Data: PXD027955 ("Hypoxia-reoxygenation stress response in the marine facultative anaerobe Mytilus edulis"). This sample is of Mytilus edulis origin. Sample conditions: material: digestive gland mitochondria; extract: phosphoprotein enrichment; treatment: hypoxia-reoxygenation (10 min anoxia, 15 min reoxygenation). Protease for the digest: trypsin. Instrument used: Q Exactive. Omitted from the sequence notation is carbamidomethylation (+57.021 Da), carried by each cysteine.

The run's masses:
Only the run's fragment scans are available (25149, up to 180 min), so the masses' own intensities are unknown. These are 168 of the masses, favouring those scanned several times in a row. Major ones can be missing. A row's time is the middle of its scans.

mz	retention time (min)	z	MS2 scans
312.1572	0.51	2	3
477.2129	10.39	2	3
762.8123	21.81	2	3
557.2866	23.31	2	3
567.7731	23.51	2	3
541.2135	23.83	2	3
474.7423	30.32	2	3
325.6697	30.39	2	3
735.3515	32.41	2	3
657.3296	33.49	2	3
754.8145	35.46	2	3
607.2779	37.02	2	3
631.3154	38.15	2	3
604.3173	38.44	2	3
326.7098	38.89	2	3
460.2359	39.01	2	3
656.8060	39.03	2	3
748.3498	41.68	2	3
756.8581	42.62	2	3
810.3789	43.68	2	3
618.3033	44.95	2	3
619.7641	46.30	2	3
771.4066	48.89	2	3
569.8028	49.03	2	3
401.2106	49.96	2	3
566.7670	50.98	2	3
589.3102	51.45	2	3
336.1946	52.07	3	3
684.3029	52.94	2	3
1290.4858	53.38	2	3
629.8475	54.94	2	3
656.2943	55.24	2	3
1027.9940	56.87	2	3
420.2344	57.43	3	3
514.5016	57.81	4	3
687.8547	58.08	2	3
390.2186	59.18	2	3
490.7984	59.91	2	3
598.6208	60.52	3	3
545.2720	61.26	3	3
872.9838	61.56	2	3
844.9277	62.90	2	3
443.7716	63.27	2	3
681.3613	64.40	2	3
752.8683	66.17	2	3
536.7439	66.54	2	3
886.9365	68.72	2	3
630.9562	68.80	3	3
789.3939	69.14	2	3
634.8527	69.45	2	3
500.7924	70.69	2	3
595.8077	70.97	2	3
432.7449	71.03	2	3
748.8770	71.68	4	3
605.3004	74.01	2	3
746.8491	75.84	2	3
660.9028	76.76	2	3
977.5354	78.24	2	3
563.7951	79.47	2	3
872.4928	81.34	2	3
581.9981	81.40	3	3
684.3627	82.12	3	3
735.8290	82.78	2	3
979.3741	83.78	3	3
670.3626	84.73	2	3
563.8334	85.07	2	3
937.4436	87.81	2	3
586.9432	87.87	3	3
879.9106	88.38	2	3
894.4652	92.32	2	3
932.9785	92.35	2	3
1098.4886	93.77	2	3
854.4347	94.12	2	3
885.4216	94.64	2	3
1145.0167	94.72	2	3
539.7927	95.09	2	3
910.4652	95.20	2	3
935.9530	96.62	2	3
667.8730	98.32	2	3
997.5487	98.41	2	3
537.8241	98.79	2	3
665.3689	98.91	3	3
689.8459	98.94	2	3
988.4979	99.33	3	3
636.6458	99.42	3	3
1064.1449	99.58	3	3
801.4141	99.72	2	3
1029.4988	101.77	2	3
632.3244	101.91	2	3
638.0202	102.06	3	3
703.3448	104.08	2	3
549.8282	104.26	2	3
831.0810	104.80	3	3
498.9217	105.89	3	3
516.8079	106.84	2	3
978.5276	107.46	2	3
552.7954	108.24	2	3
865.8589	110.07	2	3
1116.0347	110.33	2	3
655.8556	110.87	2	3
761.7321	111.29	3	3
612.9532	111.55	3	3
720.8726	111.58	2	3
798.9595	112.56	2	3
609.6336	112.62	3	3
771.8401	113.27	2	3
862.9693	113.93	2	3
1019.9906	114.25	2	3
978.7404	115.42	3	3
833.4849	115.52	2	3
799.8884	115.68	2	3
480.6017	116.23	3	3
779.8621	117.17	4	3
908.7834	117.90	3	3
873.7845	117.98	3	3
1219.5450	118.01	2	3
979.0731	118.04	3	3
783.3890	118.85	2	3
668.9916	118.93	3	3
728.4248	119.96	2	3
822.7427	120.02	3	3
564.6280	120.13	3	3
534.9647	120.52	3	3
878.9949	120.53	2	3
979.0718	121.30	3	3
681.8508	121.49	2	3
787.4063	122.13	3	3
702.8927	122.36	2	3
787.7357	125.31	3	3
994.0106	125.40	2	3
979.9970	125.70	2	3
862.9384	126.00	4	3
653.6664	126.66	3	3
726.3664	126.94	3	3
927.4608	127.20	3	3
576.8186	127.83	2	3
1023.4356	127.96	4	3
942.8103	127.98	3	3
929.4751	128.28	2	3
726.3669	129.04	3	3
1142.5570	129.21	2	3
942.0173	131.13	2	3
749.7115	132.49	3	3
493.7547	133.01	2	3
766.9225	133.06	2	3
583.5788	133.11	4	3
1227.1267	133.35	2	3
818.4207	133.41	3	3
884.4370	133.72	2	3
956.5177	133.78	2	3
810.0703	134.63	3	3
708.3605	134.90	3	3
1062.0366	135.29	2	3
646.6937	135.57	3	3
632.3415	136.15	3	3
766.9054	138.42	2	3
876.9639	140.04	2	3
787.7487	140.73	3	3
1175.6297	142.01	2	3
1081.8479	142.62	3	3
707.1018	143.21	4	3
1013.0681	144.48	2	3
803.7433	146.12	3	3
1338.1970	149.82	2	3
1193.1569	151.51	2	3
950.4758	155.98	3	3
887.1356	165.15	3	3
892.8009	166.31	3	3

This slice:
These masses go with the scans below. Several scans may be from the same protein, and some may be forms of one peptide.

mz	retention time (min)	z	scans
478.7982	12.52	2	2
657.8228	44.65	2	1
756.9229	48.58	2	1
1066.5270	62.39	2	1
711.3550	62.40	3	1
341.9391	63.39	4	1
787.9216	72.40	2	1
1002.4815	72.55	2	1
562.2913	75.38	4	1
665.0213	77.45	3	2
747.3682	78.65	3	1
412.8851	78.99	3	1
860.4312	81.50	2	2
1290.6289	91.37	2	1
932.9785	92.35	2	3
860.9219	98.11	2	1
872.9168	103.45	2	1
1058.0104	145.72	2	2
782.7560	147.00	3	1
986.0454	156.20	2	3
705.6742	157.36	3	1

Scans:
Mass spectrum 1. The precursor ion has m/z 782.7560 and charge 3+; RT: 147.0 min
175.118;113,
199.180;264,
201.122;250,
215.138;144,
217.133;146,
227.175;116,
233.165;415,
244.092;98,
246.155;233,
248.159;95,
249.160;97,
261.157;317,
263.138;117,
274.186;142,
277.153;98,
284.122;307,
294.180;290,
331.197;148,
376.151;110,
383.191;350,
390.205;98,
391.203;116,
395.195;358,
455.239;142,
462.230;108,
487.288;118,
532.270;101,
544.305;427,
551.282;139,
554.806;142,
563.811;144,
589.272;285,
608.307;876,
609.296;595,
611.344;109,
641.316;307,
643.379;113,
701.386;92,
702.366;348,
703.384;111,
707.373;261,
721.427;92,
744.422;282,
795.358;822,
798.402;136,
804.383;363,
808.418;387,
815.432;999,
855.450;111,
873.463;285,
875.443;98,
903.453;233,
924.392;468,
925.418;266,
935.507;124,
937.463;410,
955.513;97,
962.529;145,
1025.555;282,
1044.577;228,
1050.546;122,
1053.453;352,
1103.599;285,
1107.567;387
Best candidate: LLLM[+15.9949]DVNPLTLGIETVGGVM[+15.9949]TK (confidence 0.99)
From: a variant or close relative of HSPA5 (MEDL_40066, A0A8S3T5E1)
Ions assigned:
- 199.180: a2
- 227.175: b2
- 248.159: y2
- 331.197: y3-CH4SO
- 376.151: internal LM[+15.9949]D
- 395.195: y3
- 487.288: b4
- 544.305: y6-CH4SO
- 551.282: y5
- 608.307: y6
- 643.379: y7-CH4SO
- 701.386: b6
- 707.373: y7
- 744.422: y8-CH4SO
- 798.402: b7-NH3
- 808.418: y8
- 815.432: b7
- 873.463: y9-CH4SO
- 937.463: y9
- 1025.555: b9
- 1050.546: y10
- 1107.567: y11

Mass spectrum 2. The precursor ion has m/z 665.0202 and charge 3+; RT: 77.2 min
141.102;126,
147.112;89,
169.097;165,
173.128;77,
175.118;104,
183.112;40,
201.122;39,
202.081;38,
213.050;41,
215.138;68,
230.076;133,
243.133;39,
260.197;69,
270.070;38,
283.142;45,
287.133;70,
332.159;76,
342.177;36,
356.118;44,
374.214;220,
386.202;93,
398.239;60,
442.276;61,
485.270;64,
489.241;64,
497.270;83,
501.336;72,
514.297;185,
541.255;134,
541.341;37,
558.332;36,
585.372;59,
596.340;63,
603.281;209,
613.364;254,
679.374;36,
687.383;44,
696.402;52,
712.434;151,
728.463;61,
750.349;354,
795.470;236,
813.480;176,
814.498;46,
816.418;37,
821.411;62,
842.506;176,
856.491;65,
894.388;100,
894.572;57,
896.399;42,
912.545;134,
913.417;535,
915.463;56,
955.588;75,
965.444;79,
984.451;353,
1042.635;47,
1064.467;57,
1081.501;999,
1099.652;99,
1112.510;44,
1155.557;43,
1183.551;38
Best candidate: KVTNAVVTVPAYFNDAQR (confidence 0.99)
From: HSPA5 (MEDL_40066, A0A8S3T5E1)
Ions assigned:
- 141.102: internal PA-CO
- 169.097: internal PA
- 173.128: internal VT-CO
- 175.118: y1
- 183.112: internal VT-H2O
- 201.122: internal VT
- 202.081: internal ND-CO
- 230.076: internal ND
- 287.133: internal TNA
- 332.159: internal PAY
- 374.214: y3
- 386.202: internal VTNA
- 398.239: b8-H2O(2+)
- 489.241: y4
- 497.270: b5-NH3
- 514.297: b5
- 541.255: y9(2+)
- 585.372: a6
- 596.340: b6-NH3
- 603.281: y5
- 613.364: b6
- 712.434: b7
- 750.349: y6
- 795.470: b8-H2O
- 813.480: b8
- 912.545: b9
- 913.417: y7
- 984.451: y8
- 1064.467: y9-NH3
- 1081.501: y9

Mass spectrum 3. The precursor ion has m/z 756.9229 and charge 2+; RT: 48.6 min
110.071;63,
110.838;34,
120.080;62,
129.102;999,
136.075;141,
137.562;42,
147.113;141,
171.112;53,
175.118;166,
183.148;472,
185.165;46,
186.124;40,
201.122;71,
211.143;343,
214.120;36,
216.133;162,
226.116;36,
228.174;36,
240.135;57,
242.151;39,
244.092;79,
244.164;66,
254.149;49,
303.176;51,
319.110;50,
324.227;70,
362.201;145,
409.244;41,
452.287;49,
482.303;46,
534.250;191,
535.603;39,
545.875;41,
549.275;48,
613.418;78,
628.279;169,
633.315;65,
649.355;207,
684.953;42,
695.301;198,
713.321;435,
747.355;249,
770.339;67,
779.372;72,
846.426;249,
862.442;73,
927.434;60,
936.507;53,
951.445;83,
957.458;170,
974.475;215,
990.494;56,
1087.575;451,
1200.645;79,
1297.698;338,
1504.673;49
Best candidate: SKPIIQVNVGDSQK (confidence 0.99)
From: HSPA5 (MEDL_40066, A0A8S3T5E1)
Ions assigned:
- 129.102: y1-H2O
- 147.113: y1
- 216.133: b2
- 324.227: internal PII
- 362.201: y3
- 409.244: b4-NH3
- 452.287: internal PIIQ
- 534.250: y5
- 633.315: y6
- 649.355: y12(2+)
- 747.355: y7
- 846.426: y8
- 957.458: y9-NH3
- 974.475: y9
- 1087.575: y10
- 1200.645: y11
- 1297.698: y12

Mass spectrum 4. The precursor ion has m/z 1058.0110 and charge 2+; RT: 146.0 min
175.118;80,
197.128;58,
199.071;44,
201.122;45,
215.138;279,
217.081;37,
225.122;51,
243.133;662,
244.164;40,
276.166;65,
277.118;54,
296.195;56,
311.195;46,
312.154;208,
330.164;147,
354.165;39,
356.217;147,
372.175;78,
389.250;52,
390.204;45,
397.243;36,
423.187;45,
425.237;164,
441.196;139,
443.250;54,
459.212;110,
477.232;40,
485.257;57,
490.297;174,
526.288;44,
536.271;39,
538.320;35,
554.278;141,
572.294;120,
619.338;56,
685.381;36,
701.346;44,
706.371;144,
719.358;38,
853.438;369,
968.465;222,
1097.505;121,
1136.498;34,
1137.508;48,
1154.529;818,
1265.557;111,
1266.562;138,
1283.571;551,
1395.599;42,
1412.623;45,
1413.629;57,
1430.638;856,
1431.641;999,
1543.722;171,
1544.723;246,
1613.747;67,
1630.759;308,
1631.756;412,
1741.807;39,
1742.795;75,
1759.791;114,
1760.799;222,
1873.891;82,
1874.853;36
Best candidate: IEIESLFEGEDFSETLTR (confidence 0.99)
From: HSPA5 (MEDL_40066, A0A8S3T5E1)
Ions assigned:
- 175.118: y1
- 199.071: internal ES-H2O
- 201.122: internal SL
- 215.138: a2
- 217.081: internal ES
- 225.122: b2-H2O
- 243.133: b2
- 276.166: y2
- 277.118: internal FE
- 312.154: internal IES-H2O
- 330.164: internal IES
- 354.165: internal EIE-H2O
- 356.217: b3
- 372.175: internal EIE
- 389.250: y3
- 390.204: internal LFE
- 443.250: internal IESL
- 477.232: internal ESLF
- 485.257: b4
- 490.297: y4
- 554.278: b5-H2O
- 572.294: b5
- 619.338: y5
- 685.381: b6
- 706.371: y6
- 853.438: y7
- 968.465: y8
- 1097.505: y9
- 1137.508: y10-NH3
- 1154.529: y10
- 1265.557: y11-H2O
- 1266.562: y11-H2O iso1
- 1283.571: y11
- 1412.623: y12-H2O
- 1413.629: y12-H2O iso1
- 1430.638: y12
- 1431.641: y12 iso1
- 1543.722: y13
- 1544.723: y13 iso1
- 1630.759: y14
- 1631.756: y14 iso1
- 1759.791: y15
- 1760.799: y15 iso1

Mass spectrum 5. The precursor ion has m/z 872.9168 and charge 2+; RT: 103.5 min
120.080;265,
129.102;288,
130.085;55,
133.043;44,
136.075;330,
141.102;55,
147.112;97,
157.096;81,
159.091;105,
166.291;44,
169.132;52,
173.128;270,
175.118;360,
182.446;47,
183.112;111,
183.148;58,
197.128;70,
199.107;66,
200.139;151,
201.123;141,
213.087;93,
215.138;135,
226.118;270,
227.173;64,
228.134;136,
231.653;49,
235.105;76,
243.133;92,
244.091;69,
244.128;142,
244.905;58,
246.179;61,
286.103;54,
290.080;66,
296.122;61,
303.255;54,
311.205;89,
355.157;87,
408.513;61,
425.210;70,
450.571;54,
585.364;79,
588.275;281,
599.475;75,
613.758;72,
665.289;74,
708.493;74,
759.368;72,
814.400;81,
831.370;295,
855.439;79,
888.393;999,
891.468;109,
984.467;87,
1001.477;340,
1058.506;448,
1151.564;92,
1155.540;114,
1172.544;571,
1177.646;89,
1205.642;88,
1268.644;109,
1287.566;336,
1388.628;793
Best candidate: VGSITDNGLGGWYSYR (confidence 0.99)
From: Uncharacterized protein (MEDL_66156, A0A8S3VBG8)
Ions assigned:
- 129.102: a2
- 136.075: imm Y
- 157.096: b2
- 159.091: imm W
- 173.128: internal SI-CO
- 175.118: y1
- 183.112: internal SI-H2O
- 197.128: internal IT-H2O
- 201.123: internal SI
- 215.138: internal IT
- 226.118: b3-H2O
- 228.134: internal GLG
- 244.128: b3
- 425.210: y3
- 588.275: y4
- 831.370: y6
- 888.393: y7
- 1001.477: y8
- 1058.506: y9
- 1172.544: y10
- 1287.566: y11
- 1388.628: y12

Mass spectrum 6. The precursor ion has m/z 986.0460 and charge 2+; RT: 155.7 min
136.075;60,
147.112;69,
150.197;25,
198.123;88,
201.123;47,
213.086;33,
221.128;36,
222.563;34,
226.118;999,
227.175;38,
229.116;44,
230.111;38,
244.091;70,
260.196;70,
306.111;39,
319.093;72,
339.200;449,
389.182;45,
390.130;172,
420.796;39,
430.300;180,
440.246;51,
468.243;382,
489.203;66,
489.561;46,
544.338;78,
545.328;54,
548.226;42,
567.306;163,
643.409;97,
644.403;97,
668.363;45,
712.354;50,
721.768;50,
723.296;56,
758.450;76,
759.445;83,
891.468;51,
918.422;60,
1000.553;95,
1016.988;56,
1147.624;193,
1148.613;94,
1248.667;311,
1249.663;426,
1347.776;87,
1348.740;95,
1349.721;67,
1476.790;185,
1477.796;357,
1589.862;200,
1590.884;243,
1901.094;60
Best candidate: GVPQIEVTFEIDVNGILK (confidence 0.99)
From: HSPA5 (MEDL_40066, A0A8S3T5E1)
Ions assigned:
- 147.112: y1
- 260.196: y2
- 339.200: internal PQI
- 430.300: y4
- 468.243: internal PQIE
- 544.338: y5
- 567.306: internal PQIEV
- 643.409: y6
- 758.450: y7
- 1000.553: y9
- 1147.624: y10
- 1248.667: y11
- 1249.663: y11 iso1
- 1476.790: y13
- 1589.862: y14

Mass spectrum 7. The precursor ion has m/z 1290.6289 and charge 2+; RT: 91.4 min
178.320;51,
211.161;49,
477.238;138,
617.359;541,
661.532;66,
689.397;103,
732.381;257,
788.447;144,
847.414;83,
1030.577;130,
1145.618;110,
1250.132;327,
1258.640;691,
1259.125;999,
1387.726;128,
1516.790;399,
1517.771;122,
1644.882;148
Best candidate: VM[+15.9949]EDADMKKEEIDEIVLVGGSTR (confidence 0.50) or VMEDADM[+15.9949]KKEEIDEIVLVGGSTR (confidence 0.40)
The doubt is over which residue is modified.
From: HSPA5 (MEDL_40066, A0A8S3T5E1)
Ions assigned (best match):
- 477.238: y5
- 689.397: y7
- 788.447: y8
- 1030.577: y10
- 1145.618: y11
- 1387.726: y13
- 1516.790: y14
- 1644.882: y15

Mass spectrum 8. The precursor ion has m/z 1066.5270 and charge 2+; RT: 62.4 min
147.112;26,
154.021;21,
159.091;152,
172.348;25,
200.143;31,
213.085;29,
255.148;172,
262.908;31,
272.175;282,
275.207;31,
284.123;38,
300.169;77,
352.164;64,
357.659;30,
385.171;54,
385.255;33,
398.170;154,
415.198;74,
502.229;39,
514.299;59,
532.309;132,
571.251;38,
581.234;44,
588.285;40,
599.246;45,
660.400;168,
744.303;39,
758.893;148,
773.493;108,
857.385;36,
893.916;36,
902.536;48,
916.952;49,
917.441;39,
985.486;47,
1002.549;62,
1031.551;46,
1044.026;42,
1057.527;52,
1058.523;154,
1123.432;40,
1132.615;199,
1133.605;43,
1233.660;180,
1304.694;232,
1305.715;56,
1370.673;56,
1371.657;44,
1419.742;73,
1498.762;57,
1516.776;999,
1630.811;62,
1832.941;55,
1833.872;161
Best candidate: WLDSNPDATTEELKEQKK (confidence 0.99)
From: HSPA5 (MEDL_40066, A0A8S3T5E1)
Ions assigned:
- 147.112: y1
- 159.091: imm W
- 213.085: internal PD
- 272.175: a2
- 275.207: y2
- 284.123: internal PDA
- 300.169: b2
- 385.171: internal PDAT
- 385.255: y3-H2O
- 415.198: b3
- 502.229: b4
- 514.299: y4-H2O
- 532.309: y4
- 599.246: b5-NH3
- 660.400: y5
- 758.893: y13(2+)
- 773.493: y6
- 902.536: y7
- 916.952: y16(2+)
- 1057.527: precursor-H2O(2+)
- 1132.615: y9
- 1233.660: y10
- 1304.694: y11
- 1419.742: y12
- 1498.762: y13-H2O
- 1516.776: y13
- 1630.811: y14

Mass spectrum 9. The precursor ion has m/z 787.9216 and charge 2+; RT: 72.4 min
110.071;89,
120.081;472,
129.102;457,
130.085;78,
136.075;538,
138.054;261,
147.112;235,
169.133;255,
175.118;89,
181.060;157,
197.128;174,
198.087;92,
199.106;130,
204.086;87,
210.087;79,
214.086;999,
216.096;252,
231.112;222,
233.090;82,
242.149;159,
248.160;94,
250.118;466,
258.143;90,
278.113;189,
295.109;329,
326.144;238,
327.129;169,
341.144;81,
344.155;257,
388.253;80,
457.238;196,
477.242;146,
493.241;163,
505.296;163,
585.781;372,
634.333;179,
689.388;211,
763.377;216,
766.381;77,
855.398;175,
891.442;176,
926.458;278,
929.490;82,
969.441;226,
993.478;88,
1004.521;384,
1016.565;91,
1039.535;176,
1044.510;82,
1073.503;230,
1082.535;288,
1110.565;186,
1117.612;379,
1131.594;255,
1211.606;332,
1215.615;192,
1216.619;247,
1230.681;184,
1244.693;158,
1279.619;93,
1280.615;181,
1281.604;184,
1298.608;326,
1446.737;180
Best candidate: KSDIDEVVLVGGSTR (confidence 0.90)
From: a variant or close relative of HSPA5 (MEDL_40066, A0A8S3T5E1)
Ions assigned:
- 175.118: y1
- 199.106: b2-NH3
- 477.242: y5
- 689.388: y7
- 1016.565: y10
- 1131.594: y11
- 1244.693: y12
- 1446.737: y14

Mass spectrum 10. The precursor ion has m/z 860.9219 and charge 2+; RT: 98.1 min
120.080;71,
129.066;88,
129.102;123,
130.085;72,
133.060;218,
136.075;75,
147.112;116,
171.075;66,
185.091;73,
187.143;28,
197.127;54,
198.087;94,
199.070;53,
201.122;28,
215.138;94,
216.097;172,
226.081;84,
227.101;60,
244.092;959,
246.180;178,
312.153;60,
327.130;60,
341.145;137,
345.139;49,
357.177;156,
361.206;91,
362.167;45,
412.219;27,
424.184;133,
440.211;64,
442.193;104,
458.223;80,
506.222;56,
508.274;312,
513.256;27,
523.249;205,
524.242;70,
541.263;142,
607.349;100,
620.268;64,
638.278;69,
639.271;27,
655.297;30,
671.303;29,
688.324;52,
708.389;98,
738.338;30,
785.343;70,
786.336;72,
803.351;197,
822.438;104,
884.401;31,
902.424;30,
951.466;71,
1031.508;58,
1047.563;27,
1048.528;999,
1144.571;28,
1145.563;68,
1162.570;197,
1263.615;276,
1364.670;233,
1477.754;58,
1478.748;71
Best candidate: N[+0.9840]QLTTNPENTVFDVK (confidence 0.85) or NQ[+0.9840]LTTNPENTVFDVK (confidence 0.15)
The doubt is over which residue is modified.
From: HSPA5 (MEDL_40066, A0A8S3T5E1)
Ions assigned (best match):
- 120.080: imm F
- 129.102: y1-H2O
- 130.085: y1-NH3
- 147.112: y1
- 187.143: internal LT-CO
- 197.127: internal LT-H2O
- 201.122: internal TV
- 215.138: internal LT
- 216.097: a2
- 226.081: b2-H2O
- 227.101: internal PE
- 244.092: b2
- 246.180: y2
- 327.130: internal ENT-H2O
- 341.145: internal NPE
- 345.139: internal ENT
- 357.177: b3
- 361.206: y3
- 362.167: internal VFD
- 440.211: b4-H2O
- 442.193: internal TNPE
- 458.223: b4
- 508.274: y4
- 541.263: b5-H2O
- 607.349: y5
- 655.297: b6-H2O
- 688.324: internal PENTVF
- 708.389: y6
- 822.438: y7
- 951.466: y8
- 1031.508: y9-NH3
- 1048.528: y9
- 1144.571: y10-H2O
- 1162.570: y10
- 1263.615: y11
- 1364.670: y12
- 1477.754: y13
- 1478.748: y13 iso1

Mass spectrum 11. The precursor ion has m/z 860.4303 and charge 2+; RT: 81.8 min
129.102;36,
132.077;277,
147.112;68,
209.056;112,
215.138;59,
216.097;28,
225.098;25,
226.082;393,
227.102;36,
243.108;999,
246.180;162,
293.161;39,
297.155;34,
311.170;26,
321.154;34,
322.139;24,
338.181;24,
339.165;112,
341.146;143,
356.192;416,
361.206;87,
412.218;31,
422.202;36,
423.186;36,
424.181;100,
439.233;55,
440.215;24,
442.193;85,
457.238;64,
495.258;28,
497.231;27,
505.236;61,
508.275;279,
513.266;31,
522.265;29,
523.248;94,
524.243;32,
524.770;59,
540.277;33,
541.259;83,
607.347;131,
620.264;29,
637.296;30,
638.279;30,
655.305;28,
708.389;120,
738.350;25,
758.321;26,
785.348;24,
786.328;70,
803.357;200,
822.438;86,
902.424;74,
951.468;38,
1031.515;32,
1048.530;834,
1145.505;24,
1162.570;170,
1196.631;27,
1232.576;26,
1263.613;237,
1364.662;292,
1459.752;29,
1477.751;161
Against scan 10, this peptide measures about 0.98 Da lighter. The peaks in common include scan 10's y6, y7, y8, y9, y10, y11, y12 and y13. Shifted by that mass: that scan's b2 to 243.108, b3 to 356.192, b4 to 457.238.
Best candidate: NQLTTNPENTVFDVK (confidence 0.99)
From: HSPA5 (MEDL_40066, A0A8S3T5E1)
Ions assigned:
- 129.102: y1-H2O
- 147.112: y1
- 215.138: internal LT
- 216.097: internal TN
- 225.098: b2-H2O
- 226.082: b2-NH3
- 227.102: internal PE
- 243.108: b2
- 246.180: y2
- 338.181: b3-H2O
- 339.165: b3-NH3
- 341.146: internal NPE
- 356.192: b3
- 361.206: y3
- 439.233: b4-H2O
- 440.215: b4-NH3
- 442.193: internal TNPE
- 457.238: b4
- 508.275: y4
- 524.770: y9(2+)
- 540.277: b5-H2O
- 541.259: b5-NH3
- 607.347: y5
- 655.305: b6-NH3
- 708.389: y6
- 822.438: y7
- 951.468: y8
- 1048.530: y9
- 1162.570: y10
- 1263.613: y11
- 1364.662: y12
- 1459.752: y13-H2O
- 1477.751: y13

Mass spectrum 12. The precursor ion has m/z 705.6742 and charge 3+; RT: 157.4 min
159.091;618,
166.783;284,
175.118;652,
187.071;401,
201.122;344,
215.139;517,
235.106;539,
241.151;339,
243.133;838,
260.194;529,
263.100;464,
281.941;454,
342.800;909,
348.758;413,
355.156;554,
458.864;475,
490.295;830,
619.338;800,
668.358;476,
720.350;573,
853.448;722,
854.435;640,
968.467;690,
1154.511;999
Same neutral mass as scan 4, at another charge, but 11 min later. Recurring here: scan 4's b2, y1, y4, y5, y7 and y8.
Best candidate: IEIESLFEGEDFSETLTR (confidence 0.90)
From: HSPA5 (MEDL_40066, A0A8S3T5E1)
Ions assigned:
- 175.118: y1
- 187.071: internal EG
- 201.122: internal SL
- 215.139: a2
- 235.106: internal FS
- 243.133: b2
- 263.100: internal DF
- 490.295: y4
- 619.338: y5
- 853.448: y7
- 968.467: y8

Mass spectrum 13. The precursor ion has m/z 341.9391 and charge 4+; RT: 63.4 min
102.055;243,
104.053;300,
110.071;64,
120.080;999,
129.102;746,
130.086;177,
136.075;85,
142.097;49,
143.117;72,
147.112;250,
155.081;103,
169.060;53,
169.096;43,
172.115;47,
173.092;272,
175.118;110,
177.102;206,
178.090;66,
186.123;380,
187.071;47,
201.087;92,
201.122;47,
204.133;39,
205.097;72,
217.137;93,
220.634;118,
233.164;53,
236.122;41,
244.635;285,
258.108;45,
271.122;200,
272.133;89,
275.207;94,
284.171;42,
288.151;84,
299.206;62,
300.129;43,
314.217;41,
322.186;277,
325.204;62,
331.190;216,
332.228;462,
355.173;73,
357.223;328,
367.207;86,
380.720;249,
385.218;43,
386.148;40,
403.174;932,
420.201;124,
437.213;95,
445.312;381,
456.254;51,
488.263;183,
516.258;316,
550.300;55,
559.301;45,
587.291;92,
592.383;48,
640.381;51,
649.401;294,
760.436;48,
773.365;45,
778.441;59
Best candidate: MRDIAEGFLGKK (confidence 0.99)
From: HSPA5 (MEDL_40066, A0A8S3T5E1)
Ions assigned:
- 102.055: imm E
- 104.053: imm M
- 120.080: imm F
- 129.102: y1-H2O
- 130.086: y1-NH3
- 147.112: y1
- 169.060: internal EG-H2O
- 173.092: internal AE-CO
- 177.102: internal GF-CO
- 186.123: internal GK
- 187.071: internal EG
- 201.087: internal AE
- 205.097: internal GF
- 217.137: y6(3+)
- 258.108: internal AEG
- 271.122: b2-NH3
- 272.133: internal RD
- 275.207: y2
- 288.151: b2
- 299.206: internal LGK
- 314.217: y3-H2O
- 325.204: y6(2+)
- 332.228: y3
- 380.720: y7-H2O(2+)
- 385.218: internal RDI
- 386.148: b3-NH3
- 403.174: b3
- 445.312: y4
- 456.254: internal RDIA
- 488.263: a4
- 516.258: b4
- 559.301: a5
- 587.291: b5
- 592.383: y5
- 649.401: y6
- 760.436: y7-H2O
- 773.365: b7
- 778.441: y7

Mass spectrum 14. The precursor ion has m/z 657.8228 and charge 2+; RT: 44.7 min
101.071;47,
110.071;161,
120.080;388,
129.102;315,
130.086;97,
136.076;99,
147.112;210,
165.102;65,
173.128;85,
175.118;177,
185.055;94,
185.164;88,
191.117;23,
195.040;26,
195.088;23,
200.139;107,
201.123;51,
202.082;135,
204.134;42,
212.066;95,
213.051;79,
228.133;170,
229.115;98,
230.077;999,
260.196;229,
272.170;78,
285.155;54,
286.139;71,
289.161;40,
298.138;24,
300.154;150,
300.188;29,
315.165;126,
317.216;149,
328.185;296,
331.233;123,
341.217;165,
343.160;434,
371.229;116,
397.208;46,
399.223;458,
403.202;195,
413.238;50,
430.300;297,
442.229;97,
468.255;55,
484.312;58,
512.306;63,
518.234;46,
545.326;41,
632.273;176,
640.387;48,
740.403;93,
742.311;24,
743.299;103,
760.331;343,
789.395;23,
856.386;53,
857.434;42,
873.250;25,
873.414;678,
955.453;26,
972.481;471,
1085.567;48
Best candidate: N[+0.9840]NIVIQNDNNR (confidence 0.65) or NN[+0.9840]IVIQNDNNR (confidence 0.35)
The doubt is over which residue is modified.
From: HSPA5 (MEDL_40066, A0A8S3T5E1)
Ions assigned (best match):
- 101.071: imm Q
- 175.118: y1
- 200.139: internal NI-CO
- 202.082: a2
- 212.066: b2-H2O
- 213.051: b2-NH3
- 228.133: internal NI
- 230.077: b2
- 289.161: y2
- 315.165: a3
- 341.217: internal VIQ
- 343.160: b3
- 403.202: y3
- 442.229: b4
- 518.234: y4
- 632.273: y5
- 743.299: y6-NH3
- 760.331: y6
- 856.386: y7-NH3
- 873.414: y7
- 955.453: y8-NH3
- 972.481: y8
- 1085.567: y9

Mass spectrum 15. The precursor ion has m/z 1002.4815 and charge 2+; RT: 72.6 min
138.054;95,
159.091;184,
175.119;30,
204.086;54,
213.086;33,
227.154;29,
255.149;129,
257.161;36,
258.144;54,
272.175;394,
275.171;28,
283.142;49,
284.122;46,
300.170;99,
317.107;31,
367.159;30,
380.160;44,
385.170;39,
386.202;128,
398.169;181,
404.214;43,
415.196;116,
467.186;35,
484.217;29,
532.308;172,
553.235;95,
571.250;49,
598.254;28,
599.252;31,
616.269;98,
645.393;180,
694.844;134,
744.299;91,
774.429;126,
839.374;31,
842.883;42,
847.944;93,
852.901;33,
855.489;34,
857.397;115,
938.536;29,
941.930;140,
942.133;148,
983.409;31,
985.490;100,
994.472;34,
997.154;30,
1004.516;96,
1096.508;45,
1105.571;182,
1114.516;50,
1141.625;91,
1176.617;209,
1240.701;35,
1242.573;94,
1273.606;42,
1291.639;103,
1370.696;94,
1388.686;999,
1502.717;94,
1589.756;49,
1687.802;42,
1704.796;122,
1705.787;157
Compared with scan 8, the neutral mass is about 128.09 Da lighter. The peaks in common include scan 8's b2 and b3. Moved by the same mass: that scan's y4 to 404.214 (y3 here), y5 to 532.308 (y4 here), y6 to 645.393 (y5 here), y7 to 774.429 (y6 here), y9 to 1004.516 (y8 here).
Best candidate: WLDSNPDATTEELKEQK (confidence 0.99)
From: HSPA5 (MEDL_40066, A0A8S3T5E1)
Ions assigned:
- 159.091: imm W
- 213.086: internal PD
- 257.161: y2-H2O
- 258.144: y2-NH3
- 272.175: a2
- 275.171: y2
- 284.122: internal PDA
- 300.170: b2
- 317.107: internal DSN
- 385.170: internal PDAT
- 386.202: y3-H2O
- 398.169: internal NPDA
- 404.214: y3
- 415.196: b3
- 484.217: b4-H2O
- 532.308: y4
- 598.254: b5-H2O
- 599.252: b5-NH3
- 616.269: b5
- 645.393: y5
- 694.844: y12(2+)
- 774.429: y6
- 852.901: y15(2+)
- 983.409: b9-NH3
- 1004.516: y8
- 1105.571: y9
- 1176.617: y10
- 1273.606: y11-H2O
- 1291.639: y11
- 1370.696: y12-H2O
- 1388.686: y12
- 1502.717: y13
- 1589.756: y14
- 1704.796: y15
- 1705.787: y15 iso1

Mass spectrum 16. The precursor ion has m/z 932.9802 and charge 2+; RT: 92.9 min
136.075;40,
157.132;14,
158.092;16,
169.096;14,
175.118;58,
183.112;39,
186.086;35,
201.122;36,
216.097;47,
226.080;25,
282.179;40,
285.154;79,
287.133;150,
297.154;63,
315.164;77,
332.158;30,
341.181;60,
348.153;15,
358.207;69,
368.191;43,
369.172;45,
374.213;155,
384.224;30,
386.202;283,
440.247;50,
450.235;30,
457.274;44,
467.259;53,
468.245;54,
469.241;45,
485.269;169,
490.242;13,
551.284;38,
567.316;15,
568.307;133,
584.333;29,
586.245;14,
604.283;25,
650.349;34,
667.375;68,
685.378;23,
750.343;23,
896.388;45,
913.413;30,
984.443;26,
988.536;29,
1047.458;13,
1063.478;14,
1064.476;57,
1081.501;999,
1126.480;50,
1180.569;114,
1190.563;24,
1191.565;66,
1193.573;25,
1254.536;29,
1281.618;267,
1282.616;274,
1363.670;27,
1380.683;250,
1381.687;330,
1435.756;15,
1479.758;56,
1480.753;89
Compared with scan 2, the neutral mass is about 128.09 Da lighter. The peaks in common include scan 2's y1, y3, y6, y7, y8 and y9. Shifted by that mass: that scan's b5 to 386.202 (b4 here), b6 to 485.269 (b5 here), b7 to 584.333 (b6 here), b8 to 685.378 (b7 here).
Best candidate: VTNAVVTVPAYFNDAQR (confidence 0.99)
From: HSPA5 (MEDL_40066, A0A8S3T5E1)
Ions assigned:
- 136.075: imm Y
- 158.092: y1-NH3
- 169.096: internal PA
- 175.118: y1
- 183.112: b2-H2O
- 186.086: internal NA
- 201.122: b2
- 216.097: internal TN
- 285.154: internal NAV
- 287.133: internal TNA
- 297.154: b3-H2O
- 315.164: b3
- 332.158: internal PAY
- 358.207: a4
- 368.191: b4-H2O
- 369.172: b4-NH3
- 374.213: y3
- 384.224: internal NAVV
- 386.202: b4
- 457.274: a5
- 467.259: b5-H2O
- 468.245: b5-NH3
- 485.269: b5
- 567.316: b6-NH3
- 584.333: b6
- 667.375: b7-H2O
- 685.378: b7
- 750.343: y6
- 896.388: y7-NH3
- 913.413: y7
- 984.443: y8
- 1064.476: y9-NH3
- 1081.501: y9
- 1180.569: y10
- 1281.618: y11
- 1282.616: y11 iso1
- 1380.683: y12
- 1381.687: y12 iso1
- 1479.758: y13
- 1480.753: y13 iso1

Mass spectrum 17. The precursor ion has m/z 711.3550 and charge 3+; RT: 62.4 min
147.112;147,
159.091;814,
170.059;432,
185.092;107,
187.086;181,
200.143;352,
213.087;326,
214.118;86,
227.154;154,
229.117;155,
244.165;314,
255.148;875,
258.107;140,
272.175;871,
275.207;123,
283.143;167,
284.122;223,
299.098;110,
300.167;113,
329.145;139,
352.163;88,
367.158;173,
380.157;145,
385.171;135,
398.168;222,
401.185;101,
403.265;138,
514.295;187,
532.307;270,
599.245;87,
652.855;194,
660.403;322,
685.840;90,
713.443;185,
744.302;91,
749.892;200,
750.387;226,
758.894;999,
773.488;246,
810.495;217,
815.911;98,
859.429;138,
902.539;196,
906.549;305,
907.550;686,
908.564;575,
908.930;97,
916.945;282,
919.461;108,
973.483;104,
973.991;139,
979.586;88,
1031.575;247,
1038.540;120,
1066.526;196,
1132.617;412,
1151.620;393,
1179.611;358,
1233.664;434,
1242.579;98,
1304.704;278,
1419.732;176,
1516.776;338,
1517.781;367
Same neutral mass as scan 8, at another charge and at about the same time. Shared peaks include that scan's y6, y9, y10, y11, y12, y13, y13(2+) and y16(2+).
Best candidate: WLDSNPDATTEELKEQKK (confidence 0.99)
From: HSPA5 (MEDL_40066, A0A8S3T5E1)
Ions assigned:
- 147.112: y1
- 159.091: imm W
- 185.092: internal PD-CO
- 213.087: internal PD
- 229.117: internal LD
- 258.107: internal EQ
- 272.175: a2
- 275.207: y2
- 284.122: internal PDA
- 300.167: b2
- 385.171: internal PDAT
- 398.168: internal NPDA
- 403.265: y3
- 514.295: y4-H2O
- 532.307: y4
- 599.245: b5-NH3
- 652.855: y11(2+)
- 660.403: y5
- 749.892: y13-H2O(2+)
- 750.387: y13-NH3(2+)
- 758.894: y13(2+)
- 773.488: y6
- 815.911: y14(2+)
- 859.429: y15(2+)
- 916.945: y16(2+)
- 973.483: y17(2+)
- 973.991: y17(2+) iso1
- 1031.575: y8
- 1066.526: precursor(2+)
- 1132.617: y9
- 1233.664: y10
- 1304.704: y11
- 1419.732: y12
- 1516.776: y13
- 1517.781: y13 iso1

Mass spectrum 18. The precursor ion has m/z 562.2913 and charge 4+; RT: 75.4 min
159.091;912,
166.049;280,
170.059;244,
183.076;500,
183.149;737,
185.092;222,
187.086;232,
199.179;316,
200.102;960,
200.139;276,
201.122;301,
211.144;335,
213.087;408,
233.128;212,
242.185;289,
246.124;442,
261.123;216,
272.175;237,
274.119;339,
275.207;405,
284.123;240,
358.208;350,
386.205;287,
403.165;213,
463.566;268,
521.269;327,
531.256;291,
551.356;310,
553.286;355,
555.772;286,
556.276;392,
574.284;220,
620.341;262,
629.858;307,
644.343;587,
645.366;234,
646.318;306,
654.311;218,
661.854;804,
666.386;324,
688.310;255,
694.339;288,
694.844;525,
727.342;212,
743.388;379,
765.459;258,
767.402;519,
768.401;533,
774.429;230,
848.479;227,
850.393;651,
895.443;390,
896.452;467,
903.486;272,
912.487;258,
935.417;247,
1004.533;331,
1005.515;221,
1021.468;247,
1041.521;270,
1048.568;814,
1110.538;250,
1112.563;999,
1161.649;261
Best candidate: IKWLDSNPDATTEELKEQK at M+1 (confidence 0.90)
From: HSPA5 (MEDL_40066, A0A8S3T5E1)
Ions assigned:
- 159.091: imm W
- 242.185: b2
- 386.205: y3-H2O
- 463.566: y12(3+)
- 553.286: y9(2+)
- 646.318: y11(2+)
- 694.844: y12(2+)
- 727.342: b13-H2O(2+)
- 774.429: y6

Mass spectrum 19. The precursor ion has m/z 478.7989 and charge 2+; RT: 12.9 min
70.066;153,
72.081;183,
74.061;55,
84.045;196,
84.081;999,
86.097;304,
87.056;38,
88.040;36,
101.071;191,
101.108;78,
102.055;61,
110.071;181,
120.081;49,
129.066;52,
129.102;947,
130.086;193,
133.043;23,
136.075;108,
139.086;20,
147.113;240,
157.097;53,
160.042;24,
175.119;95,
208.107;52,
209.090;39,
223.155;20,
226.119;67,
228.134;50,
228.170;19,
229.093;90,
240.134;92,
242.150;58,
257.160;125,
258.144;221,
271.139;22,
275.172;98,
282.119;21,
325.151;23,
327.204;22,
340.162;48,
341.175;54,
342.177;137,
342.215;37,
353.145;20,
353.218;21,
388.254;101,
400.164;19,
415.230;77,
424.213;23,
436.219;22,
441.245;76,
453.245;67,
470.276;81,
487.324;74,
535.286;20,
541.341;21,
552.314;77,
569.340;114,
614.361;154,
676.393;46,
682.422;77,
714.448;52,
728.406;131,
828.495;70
Best candidate: KNNIVIQK (confidence 0.99)
From: a variant or close relative of HSPA5 (MEDL_40066, A0A8S3T5E1)
Ions assigned:
- 72.081: imm V
- 84.045: imm Q-NH3
- 84.081: imm K-NH3
- 86.097: imm L/I
- 87.056: imm N
- 101.071: imm Q
- 101.108: a1
- 129.102: y1-H2O
- 130.086: y1-NH3
- 147.113: y1
- 226.119: b2-NH3
- 257.160: y2-H2O
- 258.144: y2-NH3
- 275.172: y2
- 327.204: internal NIV
- 340.162: b3-NH3
- 342.177: internal NNI
- 388.254: y3
- 441.245: internal NNIV
- 453.245: b4-NH3
- 470.276: b4
- 487.324: y4
- 541.341: a5
- 552.314: b5-NH3
- 569.340: b5
- 682.422: b6
- 714.448: y6
- 828.495: y7

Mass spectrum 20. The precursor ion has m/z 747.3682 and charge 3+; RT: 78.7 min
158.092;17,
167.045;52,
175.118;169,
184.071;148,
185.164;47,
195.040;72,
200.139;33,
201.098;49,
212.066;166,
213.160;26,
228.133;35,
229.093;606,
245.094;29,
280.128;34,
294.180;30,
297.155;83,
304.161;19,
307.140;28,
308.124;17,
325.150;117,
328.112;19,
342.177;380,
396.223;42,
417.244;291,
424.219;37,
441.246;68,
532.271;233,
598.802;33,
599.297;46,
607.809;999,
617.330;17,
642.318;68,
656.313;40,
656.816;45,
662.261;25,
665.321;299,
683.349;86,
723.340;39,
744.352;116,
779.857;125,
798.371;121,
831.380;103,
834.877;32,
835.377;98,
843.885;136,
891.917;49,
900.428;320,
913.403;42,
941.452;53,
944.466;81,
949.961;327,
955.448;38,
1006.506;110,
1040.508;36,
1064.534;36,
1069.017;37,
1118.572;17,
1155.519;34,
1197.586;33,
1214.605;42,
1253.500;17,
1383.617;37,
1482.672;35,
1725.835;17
Best candidate: NNIVIQNDN[+0.9840]NRLSPDDIER (confidence 0.99)
From: HSPA5 (MEDL_40066, A0A8S3T5E1)
Ions assigned:
- 158.092: y1-NH3
- 175.118: y1
- 185.164: internal IV-CO
- 200.139: internal NI-CO
- 201.098: a2
- 212.066: b2-NH3
- 213.160: internal IV
- 228.133: internal NI
- 229.093: b2
- 304.161: y2
- 325.150: b3-NH3
- 328.112: internal PDD
- 342.177: b3
- 417.244: y3
- 424.219: b4-NH3
- 441.246: b4
- 532.271: y4
- 598.802: y10-H2O(2+)
- 599.297: y10-NH3(2+)
- 607.809: y10(2+)
- 656.313: y11-H2O(2+)
- 656.816: y11-H2O(2+) iso1
- 665.321: y11(2+)
- 744.352: y6
- 779.857: y13(2+)
- 831.380: y7
- 834.877: y14-H2O(2+)
- 835.377: y14-NH3(2+)
- 843.885: y14(2+)
- 891.917: y15-NH3(2+)
- 900.428: y15(2+)
- 941.452: y16-NH3(2+)
- 944.466: y8
- 949.961: y16(2+)
- 1006.506: y17(2+)
- 1197.586: y10-NH3
- 1214.605: y10

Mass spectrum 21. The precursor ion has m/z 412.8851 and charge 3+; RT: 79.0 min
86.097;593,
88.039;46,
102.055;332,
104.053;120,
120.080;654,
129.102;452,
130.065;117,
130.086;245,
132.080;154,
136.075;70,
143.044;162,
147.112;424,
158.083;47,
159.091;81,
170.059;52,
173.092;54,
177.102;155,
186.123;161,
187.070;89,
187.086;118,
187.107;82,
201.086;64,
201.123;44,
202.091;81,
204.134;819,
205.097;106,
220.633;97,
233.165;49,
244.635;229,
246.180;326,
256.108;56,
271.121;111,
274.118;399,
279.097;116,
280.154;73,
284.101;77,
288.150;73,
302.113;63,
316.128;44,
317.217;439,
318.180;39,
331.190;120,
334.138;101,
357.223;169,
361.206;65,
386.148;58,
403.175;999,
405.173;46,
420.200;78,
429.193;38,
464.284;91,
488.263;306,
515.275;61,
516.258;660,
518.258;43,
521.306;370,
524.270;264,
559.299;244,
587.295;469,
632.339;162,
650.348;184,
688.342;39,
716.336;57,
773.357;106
Against scan 13, the neutral mass is about 128.09 Da lighter. Shared peaks include scan 13's b2, b3, b4, b5, b7 and y1. Shifted by that mass: that scan's y3 to 204.134 (y2 here), y4 to 317.217 (y3 here), y5 to 464.284 (y4 here), y6 to 521.306 (y5 here), y7 to 650.348 (y6 here).
Best candidate: MRDIAEGFLGK (confidence 0.99)
From: HSPA5 (MEDL_40066, A0A8S3T5E1)
Ions assigned:
- 86.097: imm L/I
- 88.039: imm D
- 102.055: imm E
- 104.053: imm M
- 120.080: imm F
- 129.102: y1-H2O
- 130.086: y1-NH3
- 147.112: y1
- 173.092: internal AE-CO
- 177.102: internal GF-CO
- 186.123: y2-H2O
- 187.070: internal EG
- 187.107: y2-NH3
- 201.086: internal AE
- 202.091: b3(2+)
- 204.134: y2
- 205.097: internal GF
- 271.121: b2-NH3
- 288.150: b2
- 316.128: internal EGF-H2O
- 317.217: y3
- 318.180: internal GFL
- 334.138: internal EGF
- 386.148: b3-NH3
- 403.175: b3
- 405.173: internal AEGF
- 464.284: y4
- 488.263: a4
- 516.258: b4
- 521.306: y5
- 559.299: a5
- 587.295: b5
- 632.339: y6-H2O
- 650.348: y6
- 688.342: a6
- 716.336: b6
- 773.357: b7

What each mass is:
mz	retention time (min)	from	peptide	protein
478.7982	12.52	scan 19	KNNIVIQK	a variant or close relative of HSPA5 (A0A8S3T5E1)
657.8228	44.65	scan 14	N[+0.9840]NIVIQNDNNR (site uncertain)	HSPA5 (A0A8S3T5E1)
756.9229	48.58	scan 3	SKPIIQVNVGDSQK	HSPA5 (A0A8S3T5E1)
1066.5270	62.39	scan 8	WLDSNPDATTEELKEQKK	HSPA5 (A0A8S3T5E1)
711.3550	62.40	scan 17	WLDSNPDATTEELKEQKK	HSPA5 (A0A8S3T5E1)
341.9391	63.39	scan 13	MRDIAEGFLGKK	HSPA5 (A0A8S3T5E1)
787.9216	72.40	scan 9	KSDIDEVVLVGGSTR	a variant or close relative of HSPA5 (A0A8S3T5E1)
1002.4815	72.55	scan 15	WLDSNPDATTEELKEQK	HSPA5 (A0A8S3T5E1)
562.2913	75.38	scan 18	IKWLDSNPDATTEELKEQK at M+1	HSPA5 (A0A8S3T5E1)
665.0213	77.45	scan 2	KVTNAVVTVPAYFNDAQR	HSPA5 (A0A8S3T5E1)
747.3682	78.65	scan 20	NNIVIQNDN[+0.9840]NRLSPDDIER	HSPA5 (A0A8S3T5E1)
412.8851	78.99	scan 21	MRDIAEGFLGK	HSPA5 (A0A8S3T5E1)
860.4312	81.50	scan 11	NQLTTNPENTVFDVK	HSPA5 (A0A8S3T5E1)
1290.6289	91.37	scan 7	VM[+15.9949]EDADMKKEEIDEIVLVGGSTR (site uncertain)	HSPA5 (A0A8S3T5E1)
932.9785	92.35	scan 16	VTNAVVTVPAYFNDAQR	HSPA5 (A0A8S3T5E1)
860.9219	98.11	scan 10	N[+0.9840]QLTTNPENTVFDVK (site uncertain)	HSPA5 (A0A8S3T5E1)
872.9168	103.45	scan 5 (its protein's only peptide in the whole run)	VGSITDNGLGGWYSYR	Uncharacterized protein (A0A8S3VBG8) (rests on one peptide)
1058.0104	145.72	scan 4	IEIESLFEGEDFSETLTR	HSPA5 (A0A8S3T5E1)
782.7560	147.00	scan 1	LLLM[+15.9949]DVNPLTLGIETVGGVM[+15.9949]TK	a variant or close relative of HSPA5 (A0A8S3T5E1)
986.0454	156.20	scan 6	GVPQIEVTFEIDVNGILK	HSPA5 (A0A8S3T5E1)
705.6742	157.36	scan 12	IEIESLFEGEDFSETLTR	HSPA5 (A0A8S3T5E1)

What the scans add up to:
- Scans 1, 2, 3, 4, 6, 7, 8, 9, 10, 11, 12, 13, 14, 15, 16, 17, 18, 19, 20 and 21: 17 peptides of HSPA5 (MEDL_40066, A0A8S3T5E1) or of its close relatives.